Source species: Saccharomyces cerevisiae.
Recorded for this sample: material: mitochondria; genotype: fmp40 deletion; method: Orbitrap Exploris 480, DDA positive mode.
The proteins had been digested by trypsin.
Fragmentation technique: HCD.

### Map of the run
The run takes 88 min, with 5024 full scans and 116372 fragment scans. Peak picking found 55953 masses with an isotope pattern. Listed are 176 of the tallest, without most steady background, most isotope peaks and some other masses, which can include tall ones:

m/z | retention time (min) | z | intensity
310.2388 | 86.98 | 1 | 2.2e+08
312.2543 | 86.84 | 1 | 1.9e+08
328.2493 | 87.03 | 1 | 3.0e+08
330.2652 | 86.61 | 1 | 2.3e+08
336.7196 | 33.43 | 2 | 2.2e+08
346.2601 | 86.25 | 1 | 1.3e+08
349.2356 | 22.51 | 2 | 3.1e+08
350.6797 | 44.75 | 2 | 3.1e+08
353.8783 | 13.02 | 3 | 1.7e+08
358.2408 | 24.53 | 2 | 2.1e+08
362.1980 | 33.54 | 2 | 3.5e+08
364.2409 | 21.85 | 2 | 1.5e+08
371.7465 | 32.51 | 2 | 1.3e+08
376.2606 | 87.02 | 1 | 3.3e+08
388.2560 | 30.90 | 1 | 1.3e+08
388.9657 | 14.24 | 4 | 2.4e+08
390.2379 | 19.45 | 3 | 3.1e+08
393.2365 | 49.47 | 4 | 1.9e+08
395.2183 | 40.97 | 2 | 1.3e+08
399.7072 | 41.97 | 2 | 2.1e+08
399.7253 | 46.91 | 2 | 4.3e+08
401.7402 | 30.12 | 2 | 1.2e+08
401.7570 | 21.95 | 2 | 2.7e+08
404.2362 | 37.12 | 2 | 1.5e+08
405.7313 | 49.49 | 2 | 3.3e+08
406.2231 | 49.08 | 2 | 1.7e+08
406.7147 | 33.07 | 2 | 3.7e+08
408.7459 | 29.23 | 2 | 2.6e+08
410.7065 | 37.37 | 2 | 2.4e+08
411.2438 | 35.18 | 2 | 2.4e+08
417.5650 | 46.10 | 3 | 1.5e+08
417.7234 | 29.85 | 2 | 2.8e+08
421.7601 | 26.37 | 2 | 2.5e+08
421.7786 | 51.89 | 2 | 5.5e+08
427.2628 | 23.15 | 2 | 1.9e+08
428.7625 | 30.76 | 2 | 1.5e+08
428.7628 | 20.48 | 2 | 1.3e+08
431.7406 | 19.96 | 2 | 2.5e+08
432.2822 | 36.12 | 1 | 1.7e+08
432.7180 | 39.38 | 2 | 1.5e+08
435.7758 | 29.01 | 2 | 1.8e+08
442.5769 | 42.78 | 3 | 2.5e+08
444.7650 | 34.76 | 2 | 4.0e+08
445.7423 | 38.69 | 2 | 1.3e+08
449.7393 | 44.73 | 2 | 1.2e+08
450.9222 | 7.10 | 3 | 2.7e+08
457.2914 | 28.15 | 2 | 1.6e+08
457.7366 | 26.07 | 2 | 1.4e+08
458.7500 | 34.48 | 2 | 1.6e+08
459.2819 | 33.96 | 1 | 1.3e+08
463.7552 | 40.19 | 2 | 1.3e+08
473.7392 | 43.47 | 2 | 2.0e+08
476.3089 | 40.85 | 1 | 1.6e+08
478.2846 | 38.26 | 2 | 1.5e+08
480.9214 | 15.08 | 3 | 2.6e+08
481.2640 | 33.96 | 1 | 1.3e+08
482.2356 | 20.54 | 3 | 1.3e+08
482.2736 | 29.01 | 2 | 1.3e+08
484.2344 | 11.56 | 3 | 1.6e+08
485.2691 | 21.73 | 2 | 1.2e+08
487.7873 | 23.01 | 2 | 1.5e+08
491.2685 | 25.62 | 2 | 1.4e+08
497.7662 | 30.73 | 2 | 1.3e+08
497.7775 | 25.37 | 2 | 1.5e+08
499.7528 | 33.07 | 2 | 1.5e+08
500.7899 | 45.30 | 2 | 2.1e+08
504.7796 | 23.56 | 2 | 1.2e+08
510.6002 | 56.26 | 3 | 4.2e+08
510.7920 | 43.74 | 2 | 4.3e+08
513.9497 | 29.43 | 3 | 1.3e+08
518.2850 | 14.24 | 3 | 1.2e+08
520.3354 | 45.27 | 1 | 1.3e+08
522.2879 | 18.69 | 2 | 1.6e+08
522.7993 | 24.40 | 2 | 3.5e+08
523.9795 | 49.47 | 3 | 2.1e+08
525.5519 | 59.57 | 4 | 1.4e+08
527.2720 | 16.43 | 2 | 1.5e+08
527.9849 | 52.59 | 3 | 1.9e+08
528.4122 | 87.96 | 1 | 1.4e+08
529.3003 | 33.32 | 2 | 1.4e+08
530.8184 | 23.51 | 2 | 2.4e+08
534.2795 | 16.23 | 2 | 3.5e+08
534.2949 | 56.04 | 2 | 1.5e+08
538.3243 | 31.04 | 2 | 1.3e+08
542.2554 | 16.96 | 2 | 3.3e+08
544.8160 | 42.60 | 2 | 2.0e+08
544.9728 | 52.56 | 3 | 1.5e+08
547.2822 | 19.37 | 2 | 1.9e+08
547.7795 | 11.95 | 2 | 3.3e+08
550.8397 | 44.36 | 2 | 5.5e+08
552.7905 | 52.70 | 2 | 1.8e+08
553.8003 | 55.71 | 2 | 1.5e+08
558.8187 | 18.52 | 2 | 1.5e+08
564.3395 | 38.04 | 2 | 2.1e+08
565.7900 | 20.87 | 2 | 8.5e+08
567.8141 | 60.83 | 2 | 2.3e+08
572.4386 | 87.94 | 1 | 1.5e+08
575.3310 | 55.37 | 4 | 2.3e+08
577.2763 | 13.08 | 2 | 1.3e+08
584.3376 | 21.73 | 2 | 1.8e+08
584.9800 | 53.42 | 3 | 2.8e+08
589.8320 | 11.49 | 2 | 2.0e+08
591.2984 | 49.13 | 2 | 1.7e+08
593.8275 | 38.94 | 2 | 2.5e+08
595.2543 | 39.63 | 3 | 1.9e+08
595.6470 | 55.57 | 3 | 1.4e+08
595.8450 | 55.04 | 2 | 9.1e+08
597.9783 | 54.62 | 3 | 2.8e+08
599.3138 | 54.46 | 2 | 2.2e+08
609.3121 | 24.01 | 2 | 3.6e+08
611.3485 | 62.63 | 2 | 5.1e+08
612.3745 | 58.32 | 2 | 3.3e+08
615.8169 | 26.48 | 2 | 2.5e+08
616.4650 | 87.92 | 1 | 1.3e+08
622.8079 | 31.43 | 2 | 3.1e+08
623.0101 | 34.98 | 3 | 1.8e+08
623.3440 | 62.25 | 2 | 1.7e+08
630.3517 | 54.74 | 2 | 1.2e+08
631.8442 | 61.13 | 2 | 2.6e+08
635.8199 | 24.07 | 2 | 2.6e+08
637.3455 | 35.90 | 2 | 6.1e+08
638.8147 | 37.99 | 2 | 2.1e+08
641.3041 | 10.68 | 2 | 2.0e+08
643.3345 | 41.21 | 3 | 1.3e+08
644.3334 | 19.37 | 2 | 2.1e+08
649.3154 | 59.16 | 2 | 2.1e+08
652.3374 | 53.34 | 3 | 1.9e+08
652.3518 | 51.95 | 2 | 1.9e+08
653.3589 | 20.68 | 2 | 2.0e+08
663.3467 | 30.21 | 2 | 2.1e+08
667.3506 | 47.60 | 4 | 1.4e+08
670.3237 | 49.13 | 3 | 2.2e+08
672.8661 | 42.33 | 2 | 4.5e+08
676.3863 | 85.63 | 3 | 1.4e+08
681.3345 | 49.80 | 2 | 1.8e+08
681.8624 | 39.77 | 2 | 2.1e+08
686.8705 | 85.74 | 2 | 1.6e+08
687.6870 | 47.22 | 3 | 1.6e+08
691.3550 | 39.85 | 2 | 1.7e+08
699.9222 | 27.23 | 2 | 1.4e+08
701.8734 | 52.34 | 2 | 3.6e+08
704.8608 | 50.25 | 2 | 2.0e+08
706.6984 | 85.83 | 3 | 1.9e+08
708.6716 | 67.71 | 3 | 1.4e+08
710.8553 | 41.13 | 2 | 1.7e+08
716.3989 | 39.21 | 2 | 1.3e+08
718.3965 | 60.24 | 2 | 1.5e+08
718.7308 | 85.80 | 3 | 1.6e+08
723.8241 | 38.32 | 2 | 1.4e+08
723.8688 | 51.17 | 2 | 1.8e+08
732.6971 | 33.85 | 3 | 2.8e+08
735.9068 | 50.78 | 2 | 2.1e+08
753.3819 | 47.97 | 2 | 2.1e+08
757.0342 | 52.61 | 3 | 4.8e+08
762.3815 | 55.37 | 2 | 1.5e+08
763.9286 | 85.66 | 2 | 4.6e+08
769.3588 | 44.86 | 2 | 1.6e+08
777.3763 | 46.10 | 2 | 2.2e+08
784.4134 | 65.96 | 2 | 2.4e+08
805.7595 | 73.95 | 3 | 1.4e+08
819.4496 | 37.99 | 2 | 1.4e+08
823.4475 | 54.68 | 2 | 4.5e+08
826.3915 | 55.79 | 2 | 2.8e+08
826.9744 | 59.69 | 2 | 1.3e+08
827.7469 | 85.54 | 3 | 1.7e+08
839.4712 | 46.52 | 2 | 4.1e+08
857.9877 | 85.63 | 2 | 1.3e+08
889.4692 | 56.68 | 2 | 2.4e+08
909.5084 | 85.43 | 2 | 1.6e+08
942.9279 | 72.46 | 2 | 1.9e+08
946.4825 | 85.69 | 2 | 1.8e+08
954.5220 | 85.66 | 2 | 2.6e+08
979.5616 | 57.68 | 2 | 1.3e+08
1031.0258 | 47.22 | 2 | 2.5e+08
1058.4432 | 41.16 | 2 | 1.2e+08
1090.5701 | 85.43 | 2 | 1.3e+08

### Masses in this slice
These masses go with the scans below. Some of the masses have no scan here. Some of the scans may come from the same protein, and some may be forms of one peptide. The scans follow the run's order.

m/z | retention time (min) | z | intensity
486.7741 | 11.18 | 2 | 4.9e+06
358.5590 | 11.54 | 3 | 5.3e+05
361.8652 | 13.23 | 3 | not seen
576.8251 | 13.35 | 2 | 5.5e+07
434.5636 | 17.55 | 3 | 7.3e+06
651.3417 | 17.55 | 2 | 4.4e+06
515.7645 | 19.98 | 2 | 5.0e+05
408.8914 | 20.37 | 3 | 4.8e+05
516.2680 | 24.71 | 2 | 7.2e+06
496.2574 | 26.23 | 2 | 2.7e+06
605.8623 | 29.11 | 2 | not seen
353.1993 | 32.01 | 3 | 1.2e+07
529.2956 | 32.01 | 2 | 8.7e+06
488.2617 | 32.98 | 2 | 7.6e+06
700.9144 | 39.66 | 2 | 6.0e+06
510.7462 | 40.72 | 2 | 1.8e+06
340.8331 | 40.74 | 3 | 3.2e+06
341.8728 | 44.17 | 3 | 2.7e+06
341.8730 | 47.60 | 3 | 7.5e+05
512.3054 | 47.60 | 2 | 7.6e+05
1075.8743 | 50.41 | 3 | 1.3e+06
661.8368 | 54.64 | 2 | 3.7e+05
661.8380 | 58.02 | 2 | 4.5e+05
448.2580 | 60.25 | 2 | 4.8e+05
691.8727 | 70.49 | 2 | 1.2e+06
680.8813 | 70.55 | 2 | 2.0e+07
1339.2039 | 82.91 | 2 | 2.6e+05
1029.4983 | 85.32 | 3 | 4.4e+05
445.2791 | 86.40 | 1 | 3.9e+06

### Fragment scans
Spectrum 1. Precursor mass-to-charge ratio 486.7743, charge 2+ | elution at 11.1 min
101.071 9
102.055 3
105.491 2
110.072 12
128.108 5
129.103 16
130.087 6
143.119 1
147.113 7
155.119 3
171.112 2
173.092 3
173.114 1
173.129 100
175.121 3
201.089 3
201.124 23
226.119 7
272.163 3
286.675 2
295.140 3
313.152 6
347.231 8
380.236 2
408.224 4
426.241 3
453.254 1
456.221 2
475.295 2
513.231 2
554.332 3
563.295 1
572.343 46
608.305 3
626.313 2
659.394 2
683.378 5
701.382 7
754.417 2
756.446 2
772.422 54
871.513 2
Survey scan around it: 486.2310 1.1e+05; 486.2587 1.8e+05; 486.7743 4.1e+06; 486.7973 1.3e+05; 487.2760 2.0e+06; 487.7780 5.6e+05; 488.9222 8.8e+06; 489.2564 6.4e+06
Top hit: TVAEPQSIK [0.99]
From: Small ribosomal subunit protein mS26 (PET123, P17558)
Labelled peaks: 147.113 (y1); 347.231 (y3); 475.295 (y4); 572.343 (y5); 286.675 (y5²⁺); 701.382 (y6); 772.422 (y7); 201.124 (b2); 272.163 (b3); 626.313 (b6); 129.103 (y1-H2O); 130.087 (y1-NH3); 554.332 (y5-H2O); 683.378 (y6-H2O); 754.417 (y7-H2O); 608.305 (b6-H2O); 173.129 (a2); 143.119 (int(VA-CO)); 171.112 (int(VA)); 173.092 (int(AE-CO)); 201.089 (int(AE)); 226.119 (int(PQ)); 295.140 (int(PQS-H2O)); 313.152 (int(PQS)); 101.071 (Imm-Q); 102.055 (Imm-E)

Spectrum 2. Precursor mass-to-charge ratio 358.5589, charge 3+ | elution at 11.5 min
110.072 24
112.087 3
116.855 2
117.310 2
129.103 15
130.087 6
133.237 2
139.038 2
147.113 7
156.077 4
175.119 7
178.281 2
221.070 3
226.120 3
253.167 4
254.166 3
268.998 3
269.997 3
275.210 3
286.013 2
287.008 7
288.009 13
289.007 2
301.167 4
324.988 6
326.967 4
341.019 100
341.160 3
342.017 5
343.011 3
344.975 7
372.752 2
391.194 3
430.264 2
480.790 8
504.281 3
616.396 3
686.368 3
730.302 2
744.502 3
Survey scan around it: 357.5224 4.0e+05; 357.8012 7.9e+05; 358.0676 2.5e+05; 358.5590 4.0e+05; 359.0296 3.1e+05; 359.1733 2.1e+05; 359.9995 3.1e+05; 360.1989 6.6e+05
Top hit: ITDKDLLKK [0.90]
From: Mitochondrial transcription factor 1 (MTF1, P14908)
Labelled peaks: 147.113 (y1); 275.210 (y2); 616.396 (y5); 744.502 (y6); 372.752 (y6²⁺); 430.264 (y7²⁺); 480.790 (y8²⁺); 686.368 (b6); 129.103 (y1-H2O); 130.087 (y1-NH3)

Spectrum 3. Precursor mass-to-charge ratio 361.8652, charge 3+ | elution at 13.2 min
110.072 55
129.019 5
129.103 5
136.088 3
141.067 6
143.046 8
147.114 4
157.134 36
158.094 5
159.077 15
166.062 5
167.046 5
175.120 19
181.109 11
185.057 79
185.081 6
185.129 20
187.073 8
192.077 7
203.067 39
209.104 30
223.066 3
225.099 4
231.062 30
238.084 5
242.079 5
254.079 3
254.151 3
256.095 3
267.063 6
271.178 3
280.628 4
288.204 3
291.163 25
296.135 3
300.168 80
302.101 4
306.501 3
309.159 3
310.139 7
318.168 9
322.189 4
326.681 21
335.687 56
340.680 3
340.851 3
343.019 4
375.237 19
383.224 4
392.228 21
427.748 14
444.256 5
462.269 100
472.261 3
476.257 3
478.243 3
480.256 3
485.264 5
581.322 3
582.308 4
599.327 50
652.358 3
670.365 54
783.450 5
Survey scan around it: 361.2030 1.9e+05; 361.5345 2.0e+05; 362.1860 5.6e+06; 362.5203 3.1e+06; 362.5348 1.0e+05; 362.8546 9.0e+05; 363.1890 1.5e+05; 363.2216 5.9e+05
Top hit: NWLYRFGK [0.98]
From: Mitochondrial transcription factor 1 (MTF1, P14908)
Labelled peaks: 147.114 (y1); 254.151 (y4²⁺); 670.365 (y5); 335.687 (y5²⁺); 783.450 (y6); 392.228 (y6²⁺); 485.264 (y7²⁺); 129.103 (y1-H2O)

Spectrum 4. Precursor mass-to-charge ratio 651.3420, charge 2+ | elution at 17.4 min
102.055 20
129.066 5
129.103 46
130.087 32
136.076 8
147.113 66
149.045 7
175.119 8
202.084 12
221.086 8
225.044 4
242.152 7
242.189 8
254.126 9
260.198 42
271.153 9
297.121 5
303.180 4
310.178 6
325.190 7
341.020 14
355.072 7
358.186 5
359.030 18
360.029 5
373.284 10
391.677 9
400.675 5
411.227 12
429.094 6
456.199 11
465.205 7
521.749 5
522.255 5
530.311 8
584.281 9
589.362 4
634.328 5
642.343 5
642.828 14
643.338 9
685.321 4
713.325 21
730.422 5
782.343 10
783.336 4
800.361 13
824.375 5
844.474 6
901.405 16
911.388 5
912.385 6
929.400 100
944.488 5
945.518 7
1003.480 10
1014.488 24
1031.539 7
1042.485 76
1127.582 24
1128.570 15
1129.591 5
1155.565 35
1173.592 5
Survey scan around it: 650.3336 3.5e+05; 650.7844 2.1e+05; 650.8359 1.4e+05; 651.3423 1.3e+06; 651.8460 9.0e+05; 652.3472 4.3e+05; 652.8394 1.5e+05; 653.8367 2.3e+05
Top hit: NRSPEESELLK [0.99]
From: Small ribosomal subunit protein mS26 (PET123, P17558)
Labelled peaks: 147.113 (y1); 260.198 (y2); 373.284 (y3); 589.362 (y5); 944.488 (y8); 1031.539 (y9); 271.153 (b2); 358.186 (b3); 584.281 (b5); 713.325 (b6); 800.361 (b7); 400.675 (b7²⁺); 929.400 (b8); 465.205 (b8²⁺); 1042.485 (b9); 521.749 (b9²⁺); 1155.565 (b10); 129.103 (y1-H2O); 130.087 (y1-NH3); 242.189 (y2-H2O); 1014.488 (y9-NH3); 254.126 (b2-NH3); 782.343 (b7-H2O); 783.336 (b7-NH3); 391.677 (b7-H2O²⁺); 911.388 (b8-H2O); 912.385 (b8-NH3); 456.199 (b8-H2O²⁺); 901.405 (a8); 1127.582 (a10); 642.343 (prec-H2O²⁺); 642.828 (prec-NH3²⁺); 102.055 (Imm-E); 522.255 (b9²⁺ iso1)
Looks chimeric with: ENNTNSINLQR [z=2] - 175.119 (y1); 303.180 (y2); 530.311 (y4); 730.422 (y6); 844.474 (y7); 945.518 (y8)

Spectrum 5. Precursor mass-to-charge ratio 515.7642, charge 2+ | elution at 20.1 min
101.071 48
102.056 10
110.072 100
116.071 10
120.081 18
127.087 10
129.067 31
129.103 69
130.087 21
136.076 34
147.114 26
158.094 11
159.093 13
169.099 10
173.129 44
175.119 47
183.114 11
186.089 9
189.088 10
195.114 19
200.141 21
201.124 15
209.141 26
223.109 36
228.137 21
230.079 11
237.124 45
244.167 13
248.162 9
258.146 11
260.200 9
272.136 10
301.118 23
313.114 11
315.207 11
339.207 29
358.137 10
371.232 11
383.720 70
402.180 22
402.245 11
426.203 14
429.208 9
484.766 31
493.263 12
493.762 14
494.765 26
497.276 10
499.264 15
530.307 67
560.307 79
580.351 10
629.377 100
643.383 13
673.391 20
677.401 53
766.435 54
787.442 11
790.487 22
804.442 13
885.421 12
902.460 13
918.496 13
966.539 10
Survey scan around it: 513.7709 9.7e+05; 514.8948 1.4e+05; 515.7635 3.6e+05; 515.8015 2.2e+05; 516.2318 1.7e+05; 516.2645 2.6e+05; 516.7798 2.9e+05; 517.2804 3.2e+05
Top hit: GADNIGDQLK [0.99]
From: tRNA pseudouridine(32) synthase, mitochondrial (PUS9, Q12069)
Labelled peaks: 147.114 (y1); 260.200 (y2); 560.307 (y5); 673.391 (y6); 787.442 (y7); 902.460 (y8); 129.067 (b2); 358.137 (b4); 129.103 (y1-H2O); 130.087 (y1-NH3); 371.232 (y3-NH3); 101.071 (a2)

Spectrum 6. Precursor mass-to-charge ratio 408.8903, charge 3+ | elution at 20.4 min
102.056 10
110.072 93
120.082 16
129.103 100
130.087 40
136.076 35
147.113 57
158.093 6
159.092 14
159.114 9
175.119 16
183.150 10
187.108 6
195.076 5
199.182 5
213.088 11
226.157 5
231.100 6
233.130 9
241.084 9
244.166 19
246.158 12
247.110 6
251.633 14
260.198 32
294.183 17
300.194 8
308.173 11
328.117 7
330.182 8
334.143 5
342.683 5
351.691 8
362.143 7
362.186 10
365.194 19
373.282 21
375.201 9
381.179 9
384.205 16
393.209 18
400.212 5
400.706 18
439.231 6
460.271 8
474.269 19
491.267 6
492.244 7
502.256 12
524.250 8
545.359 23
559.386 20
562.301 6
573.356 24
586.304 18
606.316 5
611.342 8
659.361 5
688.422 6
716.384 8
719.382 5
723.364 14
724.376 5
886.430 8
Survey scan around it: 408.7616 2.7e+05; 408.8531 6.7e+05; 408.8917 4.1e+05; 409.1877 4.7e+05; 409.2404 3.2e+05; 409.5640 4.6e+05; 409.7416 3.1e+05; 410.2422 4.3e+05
Top hit: IKPYHFTYR [0.99]
From: tRNA pseudouridine(32) synthase, mitochondrial (PUS9, Q12069)
Labelled peaks: 175.119 (y1); 439.231 (y3); 586.304 (y4); 723.364 (y5); 362.186 (y5²⁺); 886.430 (y6); 492.244 (y7²⁺); 158.093 (y1-NH3); 110.072 (Imm-H); 120.082 (Imm-F); 136.076 (Imm-Y)
Looks chimeric with: VGPAASWK [z=2] - 147.113 (y1); 491.267 (y4); 562.301 (y5); 659.361 (y6); 716.384 (y7)

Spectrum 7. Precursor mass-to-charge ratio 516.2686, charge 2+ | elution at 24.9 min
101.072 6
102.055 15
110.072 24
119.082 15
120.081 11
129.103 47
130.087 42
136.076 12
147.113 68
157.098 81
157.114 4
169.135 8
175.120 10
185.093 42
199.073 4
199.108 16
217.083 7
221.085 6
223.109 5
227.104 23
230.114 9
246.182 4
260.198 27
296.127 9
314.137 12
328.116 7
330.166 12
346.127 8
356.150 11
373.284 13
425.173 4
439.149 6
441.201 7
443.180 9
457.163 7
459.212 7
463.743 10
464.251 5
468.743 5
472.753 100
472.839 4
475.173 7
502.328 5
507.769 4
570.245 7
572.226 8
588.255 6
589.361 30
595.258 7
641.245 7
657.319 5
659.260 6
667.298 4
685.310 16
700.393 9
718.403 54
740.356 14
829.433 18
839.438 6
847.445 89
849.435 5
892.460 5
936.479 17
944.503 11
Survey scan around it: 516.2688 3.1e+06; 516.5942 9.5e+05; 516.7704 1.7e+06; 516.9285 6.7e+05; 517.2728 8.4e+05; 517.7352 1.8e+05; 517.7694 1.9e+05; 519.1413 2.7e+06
Against scan 4, the neutral mass is about 270.15 Da lighter. Shared peaks include scan 4's y1, y2, y3, y5 and y8. Shifted by that mass: that scan's b5 to 314.137 (b3 here), b6 to 443.180 (b4 here), b8 to 659.260 (b6 here).
Top hit: SPEESELLK [0.99]
From: Small ribosomal subunit protein mS26 (PET123, P17558)
Labelled peaks: 147.113 (y1); 260.198 (y2); 373.284 (y3); 502.328 (y4); 589.361 (y5); 718.403 (y6); 847.445 (y7); 944.503 (y8); 472.753 (y8²⁺); 185.093 (b2); 314.137 (b3); 443.180 (b4); 659.260 (b6); 129.103 (y1-H2O); 130.087 (y1-NH3); 700.393 (y6-H2O); 829.433 (y7-H2O); 463.743 (y8-H2O²⁺); 296.127 (b3-H2O); 425.173 (b4-H2O); 641.245 (b6-H2O); 157.098 (a2); 199.073 (int(ES-H2O)); 199.108 (int(PE-CO)); 217.083 (int(ES)); 227.104 (int(PE)); 328.116 (int(EES-H2O)); 330.166 (int(SEL)); 346.127 (int(EES)); 356.150 (int(PEE)); 459.212 (int(ESEL)); 475.173 (int(EESE)); 572.226 (int(PEESE)); 685.310 (int(PEESEL)); 102.055 (Imm-E)

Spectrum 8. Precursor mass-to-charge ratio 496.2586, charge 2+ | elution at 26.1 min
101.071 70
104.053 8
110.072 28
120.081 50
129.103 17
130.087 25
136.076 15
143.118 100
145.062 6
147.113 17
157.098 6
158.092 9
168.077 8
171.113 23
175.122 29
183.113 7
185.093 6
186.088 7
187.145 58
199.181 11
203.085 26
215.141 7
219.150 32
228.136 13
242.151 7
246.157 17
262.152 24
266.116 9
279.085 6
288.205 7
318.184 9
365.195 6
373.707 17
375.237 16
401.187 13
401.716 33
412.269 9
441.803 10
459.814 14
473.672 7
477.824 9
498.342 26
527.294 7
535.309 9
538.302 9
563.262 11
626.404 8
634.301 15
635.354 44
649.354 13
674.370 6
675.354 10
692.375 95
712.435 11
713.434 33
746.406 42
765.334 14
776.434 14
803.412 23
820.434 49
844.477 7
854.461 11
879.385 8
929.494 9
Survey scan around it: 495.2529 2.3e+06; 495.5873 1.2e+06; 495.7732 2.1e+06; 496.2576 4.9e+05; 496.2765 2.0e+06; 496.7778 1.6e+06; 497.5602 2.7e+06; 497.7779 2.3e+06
Top hit: M[Oxidation]MSQPLLR [0.85]
From: Small ribosomal subunit protein mS26 (PET123, P17558)
Labelled peaks: 175.122 (y1); 288.205 (y2); 498.342 (y4); 626.404 (y5); 713.434 (y6); 844.477 (y7); 279.085 (b2); 158.092 (y1-NH3); 101.071 (Imm-Q); 104.053 (Imm-M)

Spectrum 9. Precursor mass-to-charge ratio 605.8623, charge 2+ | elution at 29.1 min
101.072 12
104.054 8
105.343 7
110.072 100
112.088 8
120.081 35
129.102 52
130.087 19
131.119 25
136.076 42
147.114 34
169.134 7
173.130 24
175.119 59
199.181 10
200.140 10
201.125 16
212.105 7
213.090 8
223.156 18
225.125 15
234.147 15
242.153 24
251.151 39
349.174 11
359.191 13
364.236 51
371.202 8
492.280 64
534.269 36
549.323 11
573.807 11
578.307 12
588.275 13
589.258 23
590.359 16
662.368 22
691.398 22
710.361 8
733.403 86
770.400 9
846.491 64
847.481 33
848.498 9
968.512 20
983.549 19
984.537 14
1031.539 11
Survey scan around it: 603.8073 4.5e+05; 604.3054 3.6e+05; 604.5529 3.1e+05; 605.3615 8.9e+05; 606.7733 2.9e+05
Top hit: unidentified

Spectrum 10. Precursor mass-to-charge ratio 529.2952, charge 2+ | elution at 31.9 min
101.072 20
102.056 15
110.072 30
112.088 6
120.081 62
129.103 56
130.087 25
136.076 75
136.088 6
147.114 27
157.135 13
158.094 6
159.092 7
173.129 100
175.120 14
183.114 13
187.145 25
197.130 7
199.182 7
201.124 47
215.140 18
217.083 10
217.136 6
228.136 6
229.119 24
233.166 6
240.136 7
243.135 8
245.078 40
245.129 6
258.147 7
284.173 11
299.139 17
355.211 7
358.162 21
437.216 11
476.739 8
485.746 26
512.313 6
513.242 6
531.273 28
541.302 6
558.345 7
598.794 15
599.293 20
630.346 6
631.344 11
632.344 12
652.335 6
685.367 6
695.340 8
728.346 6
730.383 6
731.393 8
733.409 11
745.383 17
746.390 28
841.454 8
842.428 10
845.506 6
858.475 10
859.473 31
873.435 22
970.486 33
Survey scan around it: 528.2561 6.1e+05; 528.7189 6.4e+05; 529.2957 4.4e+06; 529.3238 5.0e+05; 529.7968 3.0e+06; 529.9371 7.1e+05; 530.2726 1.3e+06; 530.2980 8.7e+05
Top hit: SLLNFQAHK [0.99]
From: Small ribosomal subunit protein mS26 (PET123, P17558)
Labelled peaks: 147.114 (y1); 284.173 (y2); 355.211 (y3); 630.346 (y5); 201.124 (b2); 129.103 (y1-H2O); 130.087 (y1-NH3); 183.114 (b2-H2O); 685.367 (b6-H2O); 173.129 (a2); 101.072 (Imm-Q); 110.072 (Imm-H); 120.081 (Imm-F)

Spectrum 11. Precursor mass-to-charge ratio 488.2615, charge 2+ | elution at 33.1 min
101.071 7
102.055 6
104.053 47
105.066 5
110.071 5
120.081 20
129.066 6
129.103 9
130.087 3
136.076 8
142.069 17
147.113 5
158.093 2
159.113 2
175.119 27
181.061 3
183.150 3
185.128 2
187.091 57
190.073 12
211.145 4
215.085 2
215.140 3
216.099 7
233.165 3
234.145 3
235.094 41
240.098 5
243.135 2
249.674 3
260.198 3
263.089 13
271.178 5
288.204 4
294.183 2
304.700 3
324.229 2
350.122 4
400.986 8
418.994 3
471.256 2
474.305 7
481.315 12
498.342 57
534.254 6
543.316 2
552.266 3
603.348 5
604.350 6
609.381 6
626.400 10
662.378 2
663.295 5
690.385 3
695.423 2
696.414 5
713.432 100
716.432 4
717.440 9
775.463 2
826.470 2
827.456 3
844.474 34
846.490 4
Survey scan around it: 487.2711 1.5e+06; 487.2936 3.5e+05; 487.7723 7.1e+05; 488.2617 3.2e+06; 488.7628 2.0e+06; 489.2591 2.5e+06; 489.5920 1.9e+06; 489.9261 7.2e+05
Compared with scan 8, this peptide measures about 15.99 Da lighter. Shared peaks include that scan's y1, y2, y4, y5, y6 and y7. Moved by the same mass: that scan's b2 to 263.089.
Top hit: MMSQPLLR [0.99]
From: Small ribosomal subunit protein mS26 (PET123, P17558)
Labelled peaks: 175.119 (y1); 288.204 (y2); 498.342 (y4); 249.674 (y4²⁺); 626.400 (y5); 713.432 (y6); 844.474 (y7); 263.089 (b2); 350.122 (b3); 158.093 (y1-NH3); 271.178 (y2-NH3); 481.315 (y4-NH3); 695.423 (y6-H2O); 826.470 (y7-H2O); 235.094 (a2); 183.150 (int(PL-CO)); 211.145 (int(PL)); 216.099 (int(SQ)); 324.229 (int(PLL)); 101.071 (Imm-Q); 104.053 (Imm-M)
Looks chimeric with: KEIATFLEGENSK [z=3] - 147.113 (y1); 234.145 (y2); 534.254 (y5); 543.316 (b5); 663.295 (y6); 690.385 (b6)

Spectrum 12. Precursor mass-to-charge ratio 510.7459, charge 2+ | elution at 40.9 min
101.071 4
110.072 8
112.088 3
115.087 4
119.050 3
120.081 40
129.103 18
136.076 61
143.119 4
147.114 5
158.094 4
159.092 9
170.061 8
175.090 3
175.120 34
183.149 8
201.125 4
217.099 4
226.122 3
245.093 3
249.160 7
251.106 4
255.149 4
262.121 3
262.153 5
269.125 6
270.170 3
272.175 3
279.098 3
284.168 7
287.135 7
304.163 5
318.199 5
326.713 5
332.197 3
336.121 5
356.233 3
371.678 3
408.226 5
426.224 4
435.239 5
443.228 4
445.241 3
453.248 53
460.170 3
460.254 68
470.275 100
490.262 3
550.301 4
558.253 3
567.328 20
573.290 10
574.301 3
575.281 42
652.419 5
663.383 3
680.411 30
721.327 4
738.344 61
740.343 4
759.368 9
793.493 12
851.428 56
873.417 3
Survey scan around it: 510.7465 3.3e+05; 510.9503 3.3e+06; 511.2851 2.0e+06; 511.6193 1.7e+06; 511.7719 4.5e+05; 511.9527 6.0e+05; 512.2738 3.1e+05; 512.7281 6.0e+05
Top hit: FNWFNHR [0.99]
From: Mitochondrial import protein 1 (MIM1, Q08176)
Labelled peaks: 175.120 (y1); 426.224 (y3); 573.290 (y4); 759.368 (y5); 873.417 (y6); 262.121 (b2); 158.094 (y1-NH3); 371.678 (y5-NH3²⁺); 245.093 (b2-NH3); 110.072 (Imm-H); 112.088 (Imm-R-NH3); 120.081 (Imm-F); 159.092 (Imm-W)

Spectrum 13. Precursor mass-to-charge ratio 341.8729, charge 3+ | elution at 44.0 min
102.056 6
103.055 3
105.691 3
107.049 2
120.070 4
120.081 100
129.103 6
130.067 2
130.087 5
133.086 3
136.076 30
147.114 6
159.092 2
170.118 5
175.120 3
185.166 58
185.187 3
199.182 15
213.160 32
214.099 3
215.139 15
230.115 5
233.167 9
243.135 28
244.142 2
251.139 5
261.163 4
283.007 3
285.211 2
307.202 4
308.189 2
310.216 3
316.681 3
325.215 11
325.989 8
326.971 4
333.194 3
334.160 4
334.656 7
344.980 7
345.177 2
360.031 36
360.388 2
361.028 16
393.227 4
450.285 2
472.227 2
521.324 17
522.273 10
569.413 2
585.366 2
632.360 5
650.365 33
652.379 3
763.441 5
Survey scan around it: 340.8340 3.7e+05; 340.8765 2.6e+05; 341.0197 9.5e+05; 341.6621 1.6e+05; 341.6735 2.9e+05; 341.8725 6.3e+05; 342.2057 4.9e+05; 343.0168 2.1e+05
Top hit: FLIEAFRK [0.99]
From: Small ribosomal subunit protein mS26 (PET123, P17558)
Labelled peaks: 147.114 (y1); 450.285 (y3); 521.324 (y4); 650.365 (y5); 763.441 (y6); 261.163 (b2); 129.103 (y1-H2O); 130.087 (y1-NH3); 632.360 (y5-H2O); 316.681 (y5-H2O²⁺); 233.167 (a2); 102.056 (Imm-E); 120.081 (Imm-F)

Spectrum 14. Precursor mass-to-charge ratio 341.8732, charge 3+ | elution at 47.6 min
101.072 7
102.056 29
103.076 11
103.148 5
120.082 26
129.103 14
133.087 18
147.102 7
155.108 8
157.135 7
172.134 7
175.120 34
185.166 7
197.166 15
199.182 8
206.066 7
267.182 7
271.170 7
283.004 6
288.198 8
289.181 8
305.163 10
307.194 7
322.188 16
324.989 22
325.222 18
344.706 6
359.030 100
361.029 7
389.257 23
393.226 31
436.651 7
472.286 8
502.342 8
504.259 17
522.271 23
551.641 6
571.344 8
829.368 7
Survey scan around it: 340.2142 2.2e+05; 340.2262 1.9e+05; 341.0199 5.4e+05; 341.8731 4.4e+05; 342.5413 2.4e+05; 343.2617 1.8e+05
Top hit: KFLIEAFR [0.99]
From: Small ribosomal subunit protein mS26 (PET123, P17558)
Labelled peaks: 175.120 (y1); 322.188 (y2); 393.226 (y3); 522.271 (y4); 389.257 (b3); 502.342 (b4); 305.163 (y2-NH3); 504.259 (y4-H2O); 307.194 (b5-H2O²⁺); 102.056 (Imm-E); 120.082 (Imm-F)

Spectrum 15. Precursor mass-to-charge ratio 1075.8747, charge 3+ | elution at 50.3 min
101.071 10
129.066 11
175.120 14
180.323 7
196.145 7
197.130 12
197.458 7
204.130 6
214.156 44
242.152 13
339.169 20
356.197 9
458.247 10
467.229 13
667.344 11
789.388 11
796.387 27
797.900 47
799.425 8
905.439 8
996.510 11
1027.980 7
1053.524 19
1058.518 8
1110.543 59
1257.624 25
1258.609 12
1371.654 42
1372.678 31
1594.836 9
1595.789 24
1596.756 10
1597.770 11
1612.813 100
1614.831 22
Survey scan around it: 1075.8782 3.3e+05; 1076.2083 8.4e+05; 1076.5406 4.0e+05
Top hit: none found

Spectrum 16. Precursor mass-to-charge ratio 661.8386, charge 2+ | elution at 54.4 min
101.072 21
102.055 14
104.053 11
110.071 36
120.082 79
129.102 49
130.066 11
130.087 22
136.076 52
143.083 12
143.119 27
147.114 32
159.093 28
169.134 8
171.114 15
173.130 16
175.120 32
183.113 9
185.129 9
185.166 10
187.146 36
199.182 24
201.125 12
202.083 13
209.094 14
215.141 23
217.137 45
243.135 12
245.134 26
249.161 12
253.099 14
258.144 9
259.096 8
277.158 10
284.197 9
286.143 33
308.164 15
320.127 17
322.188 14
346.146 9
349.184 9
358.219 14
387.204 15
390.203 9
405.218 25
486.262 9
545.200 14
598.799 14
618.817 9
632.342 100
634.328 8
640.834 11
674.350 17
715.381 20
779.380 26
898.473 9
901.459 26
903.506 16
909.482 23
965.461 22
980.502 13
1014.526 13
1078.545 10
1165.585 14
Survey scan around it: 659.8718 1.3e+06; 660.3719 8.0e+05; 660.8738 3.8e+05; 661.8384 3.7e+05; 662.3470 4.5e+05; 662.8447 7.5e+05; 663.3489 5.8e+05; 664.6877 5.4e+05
Top hit: MLLWM[Oxidation]PSTTAR [0.99]
From: Mitochondrial transcription factor 1 (MTF1, P14908)
Labelled peaks: 175.120 (y1); 632.342 (y6); 779.380 (y7); 965.461 (y8); 1078.545 (y9); 245.134 (b2); 358.219 (b3); 308.164 (y6-NH3²⁺); 715.381 (y7-CH4SO); 901.459 (y8-CH4SO); 217.137 (a2); 286.143 (int(PST)); 104.053 (Imm-M); 159.093 (Imm-W)

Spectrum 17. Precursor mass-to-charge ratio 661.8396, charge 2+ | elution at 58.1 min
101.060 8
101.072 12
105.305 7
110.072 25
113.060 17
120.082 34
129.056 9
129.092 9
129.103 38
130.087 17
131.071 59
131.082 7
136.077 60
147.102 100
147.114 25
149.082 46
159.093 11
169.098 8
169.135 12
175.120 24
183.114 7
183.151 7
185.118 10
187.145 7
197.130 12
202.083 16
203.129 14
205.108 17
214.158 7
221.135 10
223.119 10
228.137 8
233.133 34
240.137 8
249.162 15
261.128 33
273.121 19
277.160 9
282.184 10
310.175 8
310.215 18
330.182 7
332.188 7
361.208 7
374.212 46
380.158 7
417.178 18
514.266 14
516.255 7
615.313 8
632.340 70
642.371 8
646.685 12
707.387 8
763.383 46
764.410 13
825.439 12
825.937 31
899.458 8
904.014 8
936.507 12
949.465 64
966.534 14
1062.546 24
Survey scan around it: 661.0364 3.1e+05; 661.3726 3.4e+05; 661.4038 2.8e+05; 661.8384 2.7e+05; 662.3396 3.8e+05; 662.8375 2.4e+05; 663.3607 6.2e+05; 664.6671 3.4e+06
Top hit: M[Oxidation]LLWMPSTTAR [0.99]
From: Mitochondrial transcription factor 1 (MTF1, P14908)
Labelled peaks: 175.120 (y1); 632.340 (y6); 763.383 (y7); 949.465 (y8); 1062.546 (y9); 261.128 (b2); 374.212 (b3); 330.182 (y3-NH3); 615.313 (y6-NH3); 197.130 (b2-CH4SO); 310.215 (b3-CH4SO); 233.133 (a2); 159.093 (Imm-W)

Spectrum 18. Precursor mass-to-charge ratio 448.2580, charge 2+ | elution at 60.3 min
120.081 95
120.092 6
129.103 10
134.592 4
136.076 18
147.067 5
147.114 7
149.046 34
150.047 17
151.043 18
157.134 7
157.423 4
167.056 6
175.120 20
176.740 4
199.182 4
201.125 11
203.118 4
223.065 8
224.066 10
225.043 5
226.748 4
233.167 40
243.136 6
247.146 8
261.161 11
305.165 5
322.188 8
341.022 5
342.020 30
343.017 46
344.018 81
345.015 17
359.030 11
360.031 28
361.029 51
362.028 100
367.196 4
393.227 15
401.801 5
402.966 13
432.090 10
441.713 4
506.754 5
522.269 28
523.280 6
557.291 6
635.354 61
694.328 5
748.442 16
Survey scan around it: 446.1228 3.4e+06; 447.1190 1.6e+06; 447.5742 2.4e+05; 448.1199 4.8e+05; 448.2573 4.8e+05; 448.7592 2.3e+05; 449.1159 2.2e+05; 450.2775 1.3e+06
Relative to scan 13, this peptide measures about 128.10 Da lighter. Shared peaks include scan 13's b2. Moved by the same mass: that scan's y3 to 322.188 (y2 here), y4 to 393.227 (y3 here), y5 to 522.269 (y4 here), y6 to 635.354 (y5 here).
Top hit: FLIEAFR [0.99]
From: Small ribosomal subunit protein mS26 (PET123, P17558)
Labelled peaks: 175.120 (y1); 322.188 (y2); 393.227 (y3); 522.269 (y4); 635.354 (y5); 748.442 (y6); 261.161 (b2); 305.165 (y2-NH3); 233.167 (a2); 120.081 (Imm-F)

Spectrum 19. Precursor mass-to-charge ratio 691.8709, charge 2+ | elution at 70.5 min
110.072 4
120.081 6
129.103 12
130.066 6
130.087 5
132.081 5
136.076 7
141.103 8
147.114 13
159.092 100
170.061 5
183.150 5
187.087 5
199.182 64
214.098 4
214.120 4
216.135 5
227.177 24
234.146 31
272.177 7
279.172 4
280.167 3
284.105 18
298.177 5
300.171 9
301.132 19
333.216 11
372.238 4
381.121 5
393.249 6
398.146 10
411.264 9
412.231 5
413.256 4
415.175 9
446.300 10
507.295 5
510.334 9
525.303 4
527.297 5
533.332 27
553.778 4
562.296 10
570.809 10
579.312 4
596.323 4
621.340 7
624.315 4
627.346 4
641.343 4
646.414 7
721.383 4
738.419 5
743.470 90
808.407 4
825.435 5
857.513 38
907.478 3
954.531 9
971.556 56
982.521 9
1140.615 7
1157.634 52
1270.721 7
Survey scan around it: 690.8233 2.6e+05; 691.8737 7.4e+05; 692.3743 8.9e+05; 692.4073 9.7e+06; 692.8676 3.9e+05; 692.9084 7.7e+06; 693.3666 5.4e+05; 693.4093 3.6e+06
Top hit: not identified

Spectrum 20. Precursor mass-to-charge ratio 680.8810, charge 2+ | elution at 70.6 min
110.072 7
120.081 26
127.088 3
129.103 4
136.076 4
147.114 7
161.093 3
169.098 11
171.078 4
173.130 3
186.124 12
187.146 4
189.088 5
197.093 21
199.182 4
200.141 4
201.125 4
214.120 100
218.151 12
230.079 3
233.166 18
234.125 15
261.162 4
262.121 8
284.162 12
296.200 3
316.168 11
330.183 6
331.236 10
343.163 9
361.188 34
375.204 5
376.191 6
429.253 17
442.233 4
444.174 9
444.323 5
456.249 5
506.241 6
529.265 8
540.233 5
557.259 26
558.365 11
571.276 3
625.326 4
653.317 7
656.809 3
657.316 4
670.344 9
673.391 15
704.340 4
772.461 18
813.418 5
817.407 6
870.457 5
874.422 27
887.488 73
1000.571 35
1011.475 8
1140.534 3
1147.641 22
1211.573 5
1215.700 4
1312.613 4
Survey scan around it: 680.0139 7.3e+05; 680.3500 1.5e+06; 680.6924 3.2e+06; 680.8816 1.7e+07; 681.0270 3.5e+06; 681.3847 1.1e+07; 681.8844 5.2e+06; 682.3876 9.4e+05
Top hit: VNFIDVDNLIAK [0.99]
From: Small ribosomal subunit protein mS26 (PET123, P17558)
Labelled peaks: 147.114 (y1); 218.151 (y2); 331.236 (y3); 444.323 (y4); 558.365 (y5); 673.391 (y6); 772.461 (y7); 887.488 (y8); 1000.571 (y9); 1147.641 (y10); 214.120 (b2); 361.188 (b3); 129.103 (y1-H2O); 200.141 (y2-H2O); 201.125 (y2-NH3); 870.457 (y8-NH3); 197.093 (b2-NH3); 186.124 (a2); 230.079 (int(DN)); 233.166 (int(FI-CO)); 234.125 (int(NF-CO)); 261.162 (int(FI)); 262.121 (int(NF)); 343.163 (int(DNL)); 375.204 (int(NFI)); 376.191 (int(FID)); 442.233 (int(VDNL)); 444.174 (int(DVDN)); 456.249 (int(DNLI)); 120.081 (Imm-F)

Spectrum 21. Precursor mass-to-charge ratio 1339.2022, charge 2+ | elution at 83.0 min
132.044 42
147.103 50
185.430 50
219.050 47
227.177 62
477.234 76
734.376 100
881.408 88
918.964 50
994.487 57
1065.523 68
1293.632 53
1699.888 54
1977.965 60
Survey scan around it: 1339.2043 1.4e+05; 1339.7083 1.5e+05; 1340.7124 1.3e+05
Top hit: LLLSGNTTLQTQINNAIM[Oxidation]GSLSNEK as its M+1 isotope [0.75]; alternatively LLLSGN[Deamidated]TTLQTQINNAIM[Oxidation]GSLSNEK [0.10]
From: Small ribosomal subunit protein mS26 (PET123, P17558)
Labelled peaks for the leading candidate: 477.234 (y4); 734.376 (y7); 881.408 (y8); 994.487 (y9); 1065.523 (y10); 1293.632 (y12); 1977.965 (y18); 227.177 (b2)

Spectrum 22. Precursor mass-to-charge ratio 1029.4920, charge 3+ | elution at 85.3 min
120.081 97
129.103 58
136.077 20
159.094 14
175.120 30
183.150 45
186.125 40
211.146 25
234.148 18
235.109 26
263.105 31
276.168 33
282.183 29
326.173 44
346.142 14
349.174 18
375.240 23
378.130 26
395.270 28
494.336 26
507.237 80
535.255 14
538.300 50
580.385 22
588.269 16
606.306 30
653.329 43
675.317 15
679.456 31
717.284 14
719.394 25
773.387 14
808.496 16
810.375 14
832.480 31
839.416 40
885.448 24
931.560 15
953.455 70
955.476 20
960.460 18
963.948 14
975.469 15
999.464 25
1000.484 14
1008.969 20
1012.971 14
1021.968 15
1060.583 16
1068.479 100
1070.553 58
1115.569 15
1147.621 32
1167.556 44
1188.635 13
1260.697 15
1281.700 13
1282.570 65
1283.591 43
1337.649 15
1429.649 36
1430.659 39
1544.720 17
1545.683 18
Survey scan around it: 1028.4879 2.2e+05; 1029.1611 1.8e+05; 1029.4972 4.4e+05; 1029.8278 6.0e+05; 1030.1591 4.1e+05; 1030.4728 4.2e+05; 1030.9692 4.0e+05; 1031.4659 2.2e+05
Top hit: GKPIALVEM[Oxidation]DPIDFDFDVDNWDYVTR [0.99]
From: Mitochondrial transcription factor 1 (MTF1, P14908)
Labelled peaks: 175.120 (y1); 276.168 (y2); 375.240 (y3); 538.300 (y4); 653.329 (y5); 839.416 (y6); 953.455 (y7); 1068.479 (y8); 1167.556 (y9); 1282.570 (y10); 1429.649 (y11); 1008.969 (y16²⁺); 186.125 (b2); 580.385 (b6); 679.456 (b7); 808.496 (b8); 1070.553 (b10); 960.460 (b17²⁺); 282.183 (b6-NH3²⁺); 183.150 (int(PI-CO)); 211.146 (int(PI)); 235.109 (int(DF-CO)); 263.105 (int(DF)); 326.173 (int(DPI)); 378.130 (int(DFD)); 395.270 (int(PIAL)); 494.336 (int(PIALV)); 588.269 (int(PIDFD)); 120.081 (Imm-F); 136.077 (Imm-Y); 159.094 (Imm-W); 1430.659 (y11 iso1)

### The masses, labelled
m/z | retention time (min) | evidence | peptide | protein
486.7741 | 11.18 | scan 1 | TVAEPQSIK | PET123
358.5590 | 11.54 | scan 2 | ITDKDLLKK | MTF1
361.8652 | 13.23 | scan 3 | NWLYRFGK | MTF1
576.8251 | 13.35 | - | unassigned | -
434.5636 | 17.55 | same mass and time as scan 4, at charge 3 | NRSPEESELLK | PET123
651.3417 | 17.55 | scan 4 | NRSPEESELLK | PET123
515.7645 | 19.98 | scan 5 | GADNIGDQLK | PUS9
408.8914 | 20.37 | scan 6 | IKPYHFTYR | PUS9
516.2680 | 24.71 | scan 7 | SPEESELLK | PET123
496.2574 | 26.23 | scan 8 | M[Oxidation]MSQPLLR | PET123
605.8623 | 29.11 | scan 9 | unassigned | -
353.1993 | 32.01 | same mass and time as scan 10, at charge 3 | SLLNFQAHK | PET123
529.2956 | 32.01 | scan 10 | SLLNFQAHK | PET123
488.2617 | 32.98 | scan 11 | MMSQPLLR | PET123
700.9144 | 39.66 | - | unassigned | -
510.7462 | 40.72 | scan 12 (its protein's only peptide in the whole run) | FNWFNHR | MIM1 (rests on one peptide)
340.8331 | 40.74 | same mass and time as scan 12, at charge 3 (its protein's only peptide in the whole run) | FNWFNHR | MIM1 (rests on one peptide)
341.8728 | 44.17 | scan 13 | FLIEAFRK | PET123
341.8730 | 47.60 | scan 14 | KFLIEAFR | PET123
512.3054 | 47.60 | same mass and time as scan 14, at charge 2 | KFLIEAFR | PET123
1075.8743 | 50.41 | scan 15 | unassigned | -
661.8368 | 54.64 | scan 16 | MLLWM[Oxidation]PSTTAR | MTF1
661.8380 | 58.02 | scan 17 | M[Oxidation]LLWMPSTTAR | MTF1
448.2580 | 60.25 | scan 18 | FLIEAFR | PET123
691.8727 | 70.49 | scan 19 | unassigned | -
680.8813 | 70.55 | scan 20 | VNFIDVDNLIAK | PET123
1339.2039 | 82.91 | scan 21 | LLLSGNTTLQTQINNAIM[Oxidation]GSLSNEK as its M+1 isotope (uncertain) | PET123
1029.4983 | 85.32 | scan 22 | GKPIALVEM[Oxidation]DPIDFDFDVDNWDYVTR | MTF1
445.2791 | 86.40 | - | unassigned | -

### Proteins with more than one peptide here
- Scans 1, 4, 7, 8, 10, 11, 13, 14, 18, 20 and 21: 10 peptides of Small ribosomal subunit protein mS26 (PET123, P17558). These scans cover residues 66-86, 105-113, 159-177, 185-193 and 249-273 of its 318 residues.
- Scans 2, 3, 16, 17 and 22: 4 peptides of Mitochondrial transcription factor 1 (MTF1, P14908). These scans cover residues 158-165, 168-178, 239-264 and 293-301 of its 341 residues.
- Scans 5 and 6: 2 peptides of tRNA pseudouridine(32) synthase, mitochondrial (PUS9, Q12069). These scans cover residues 108-116 and 253-262 of its 462 residues.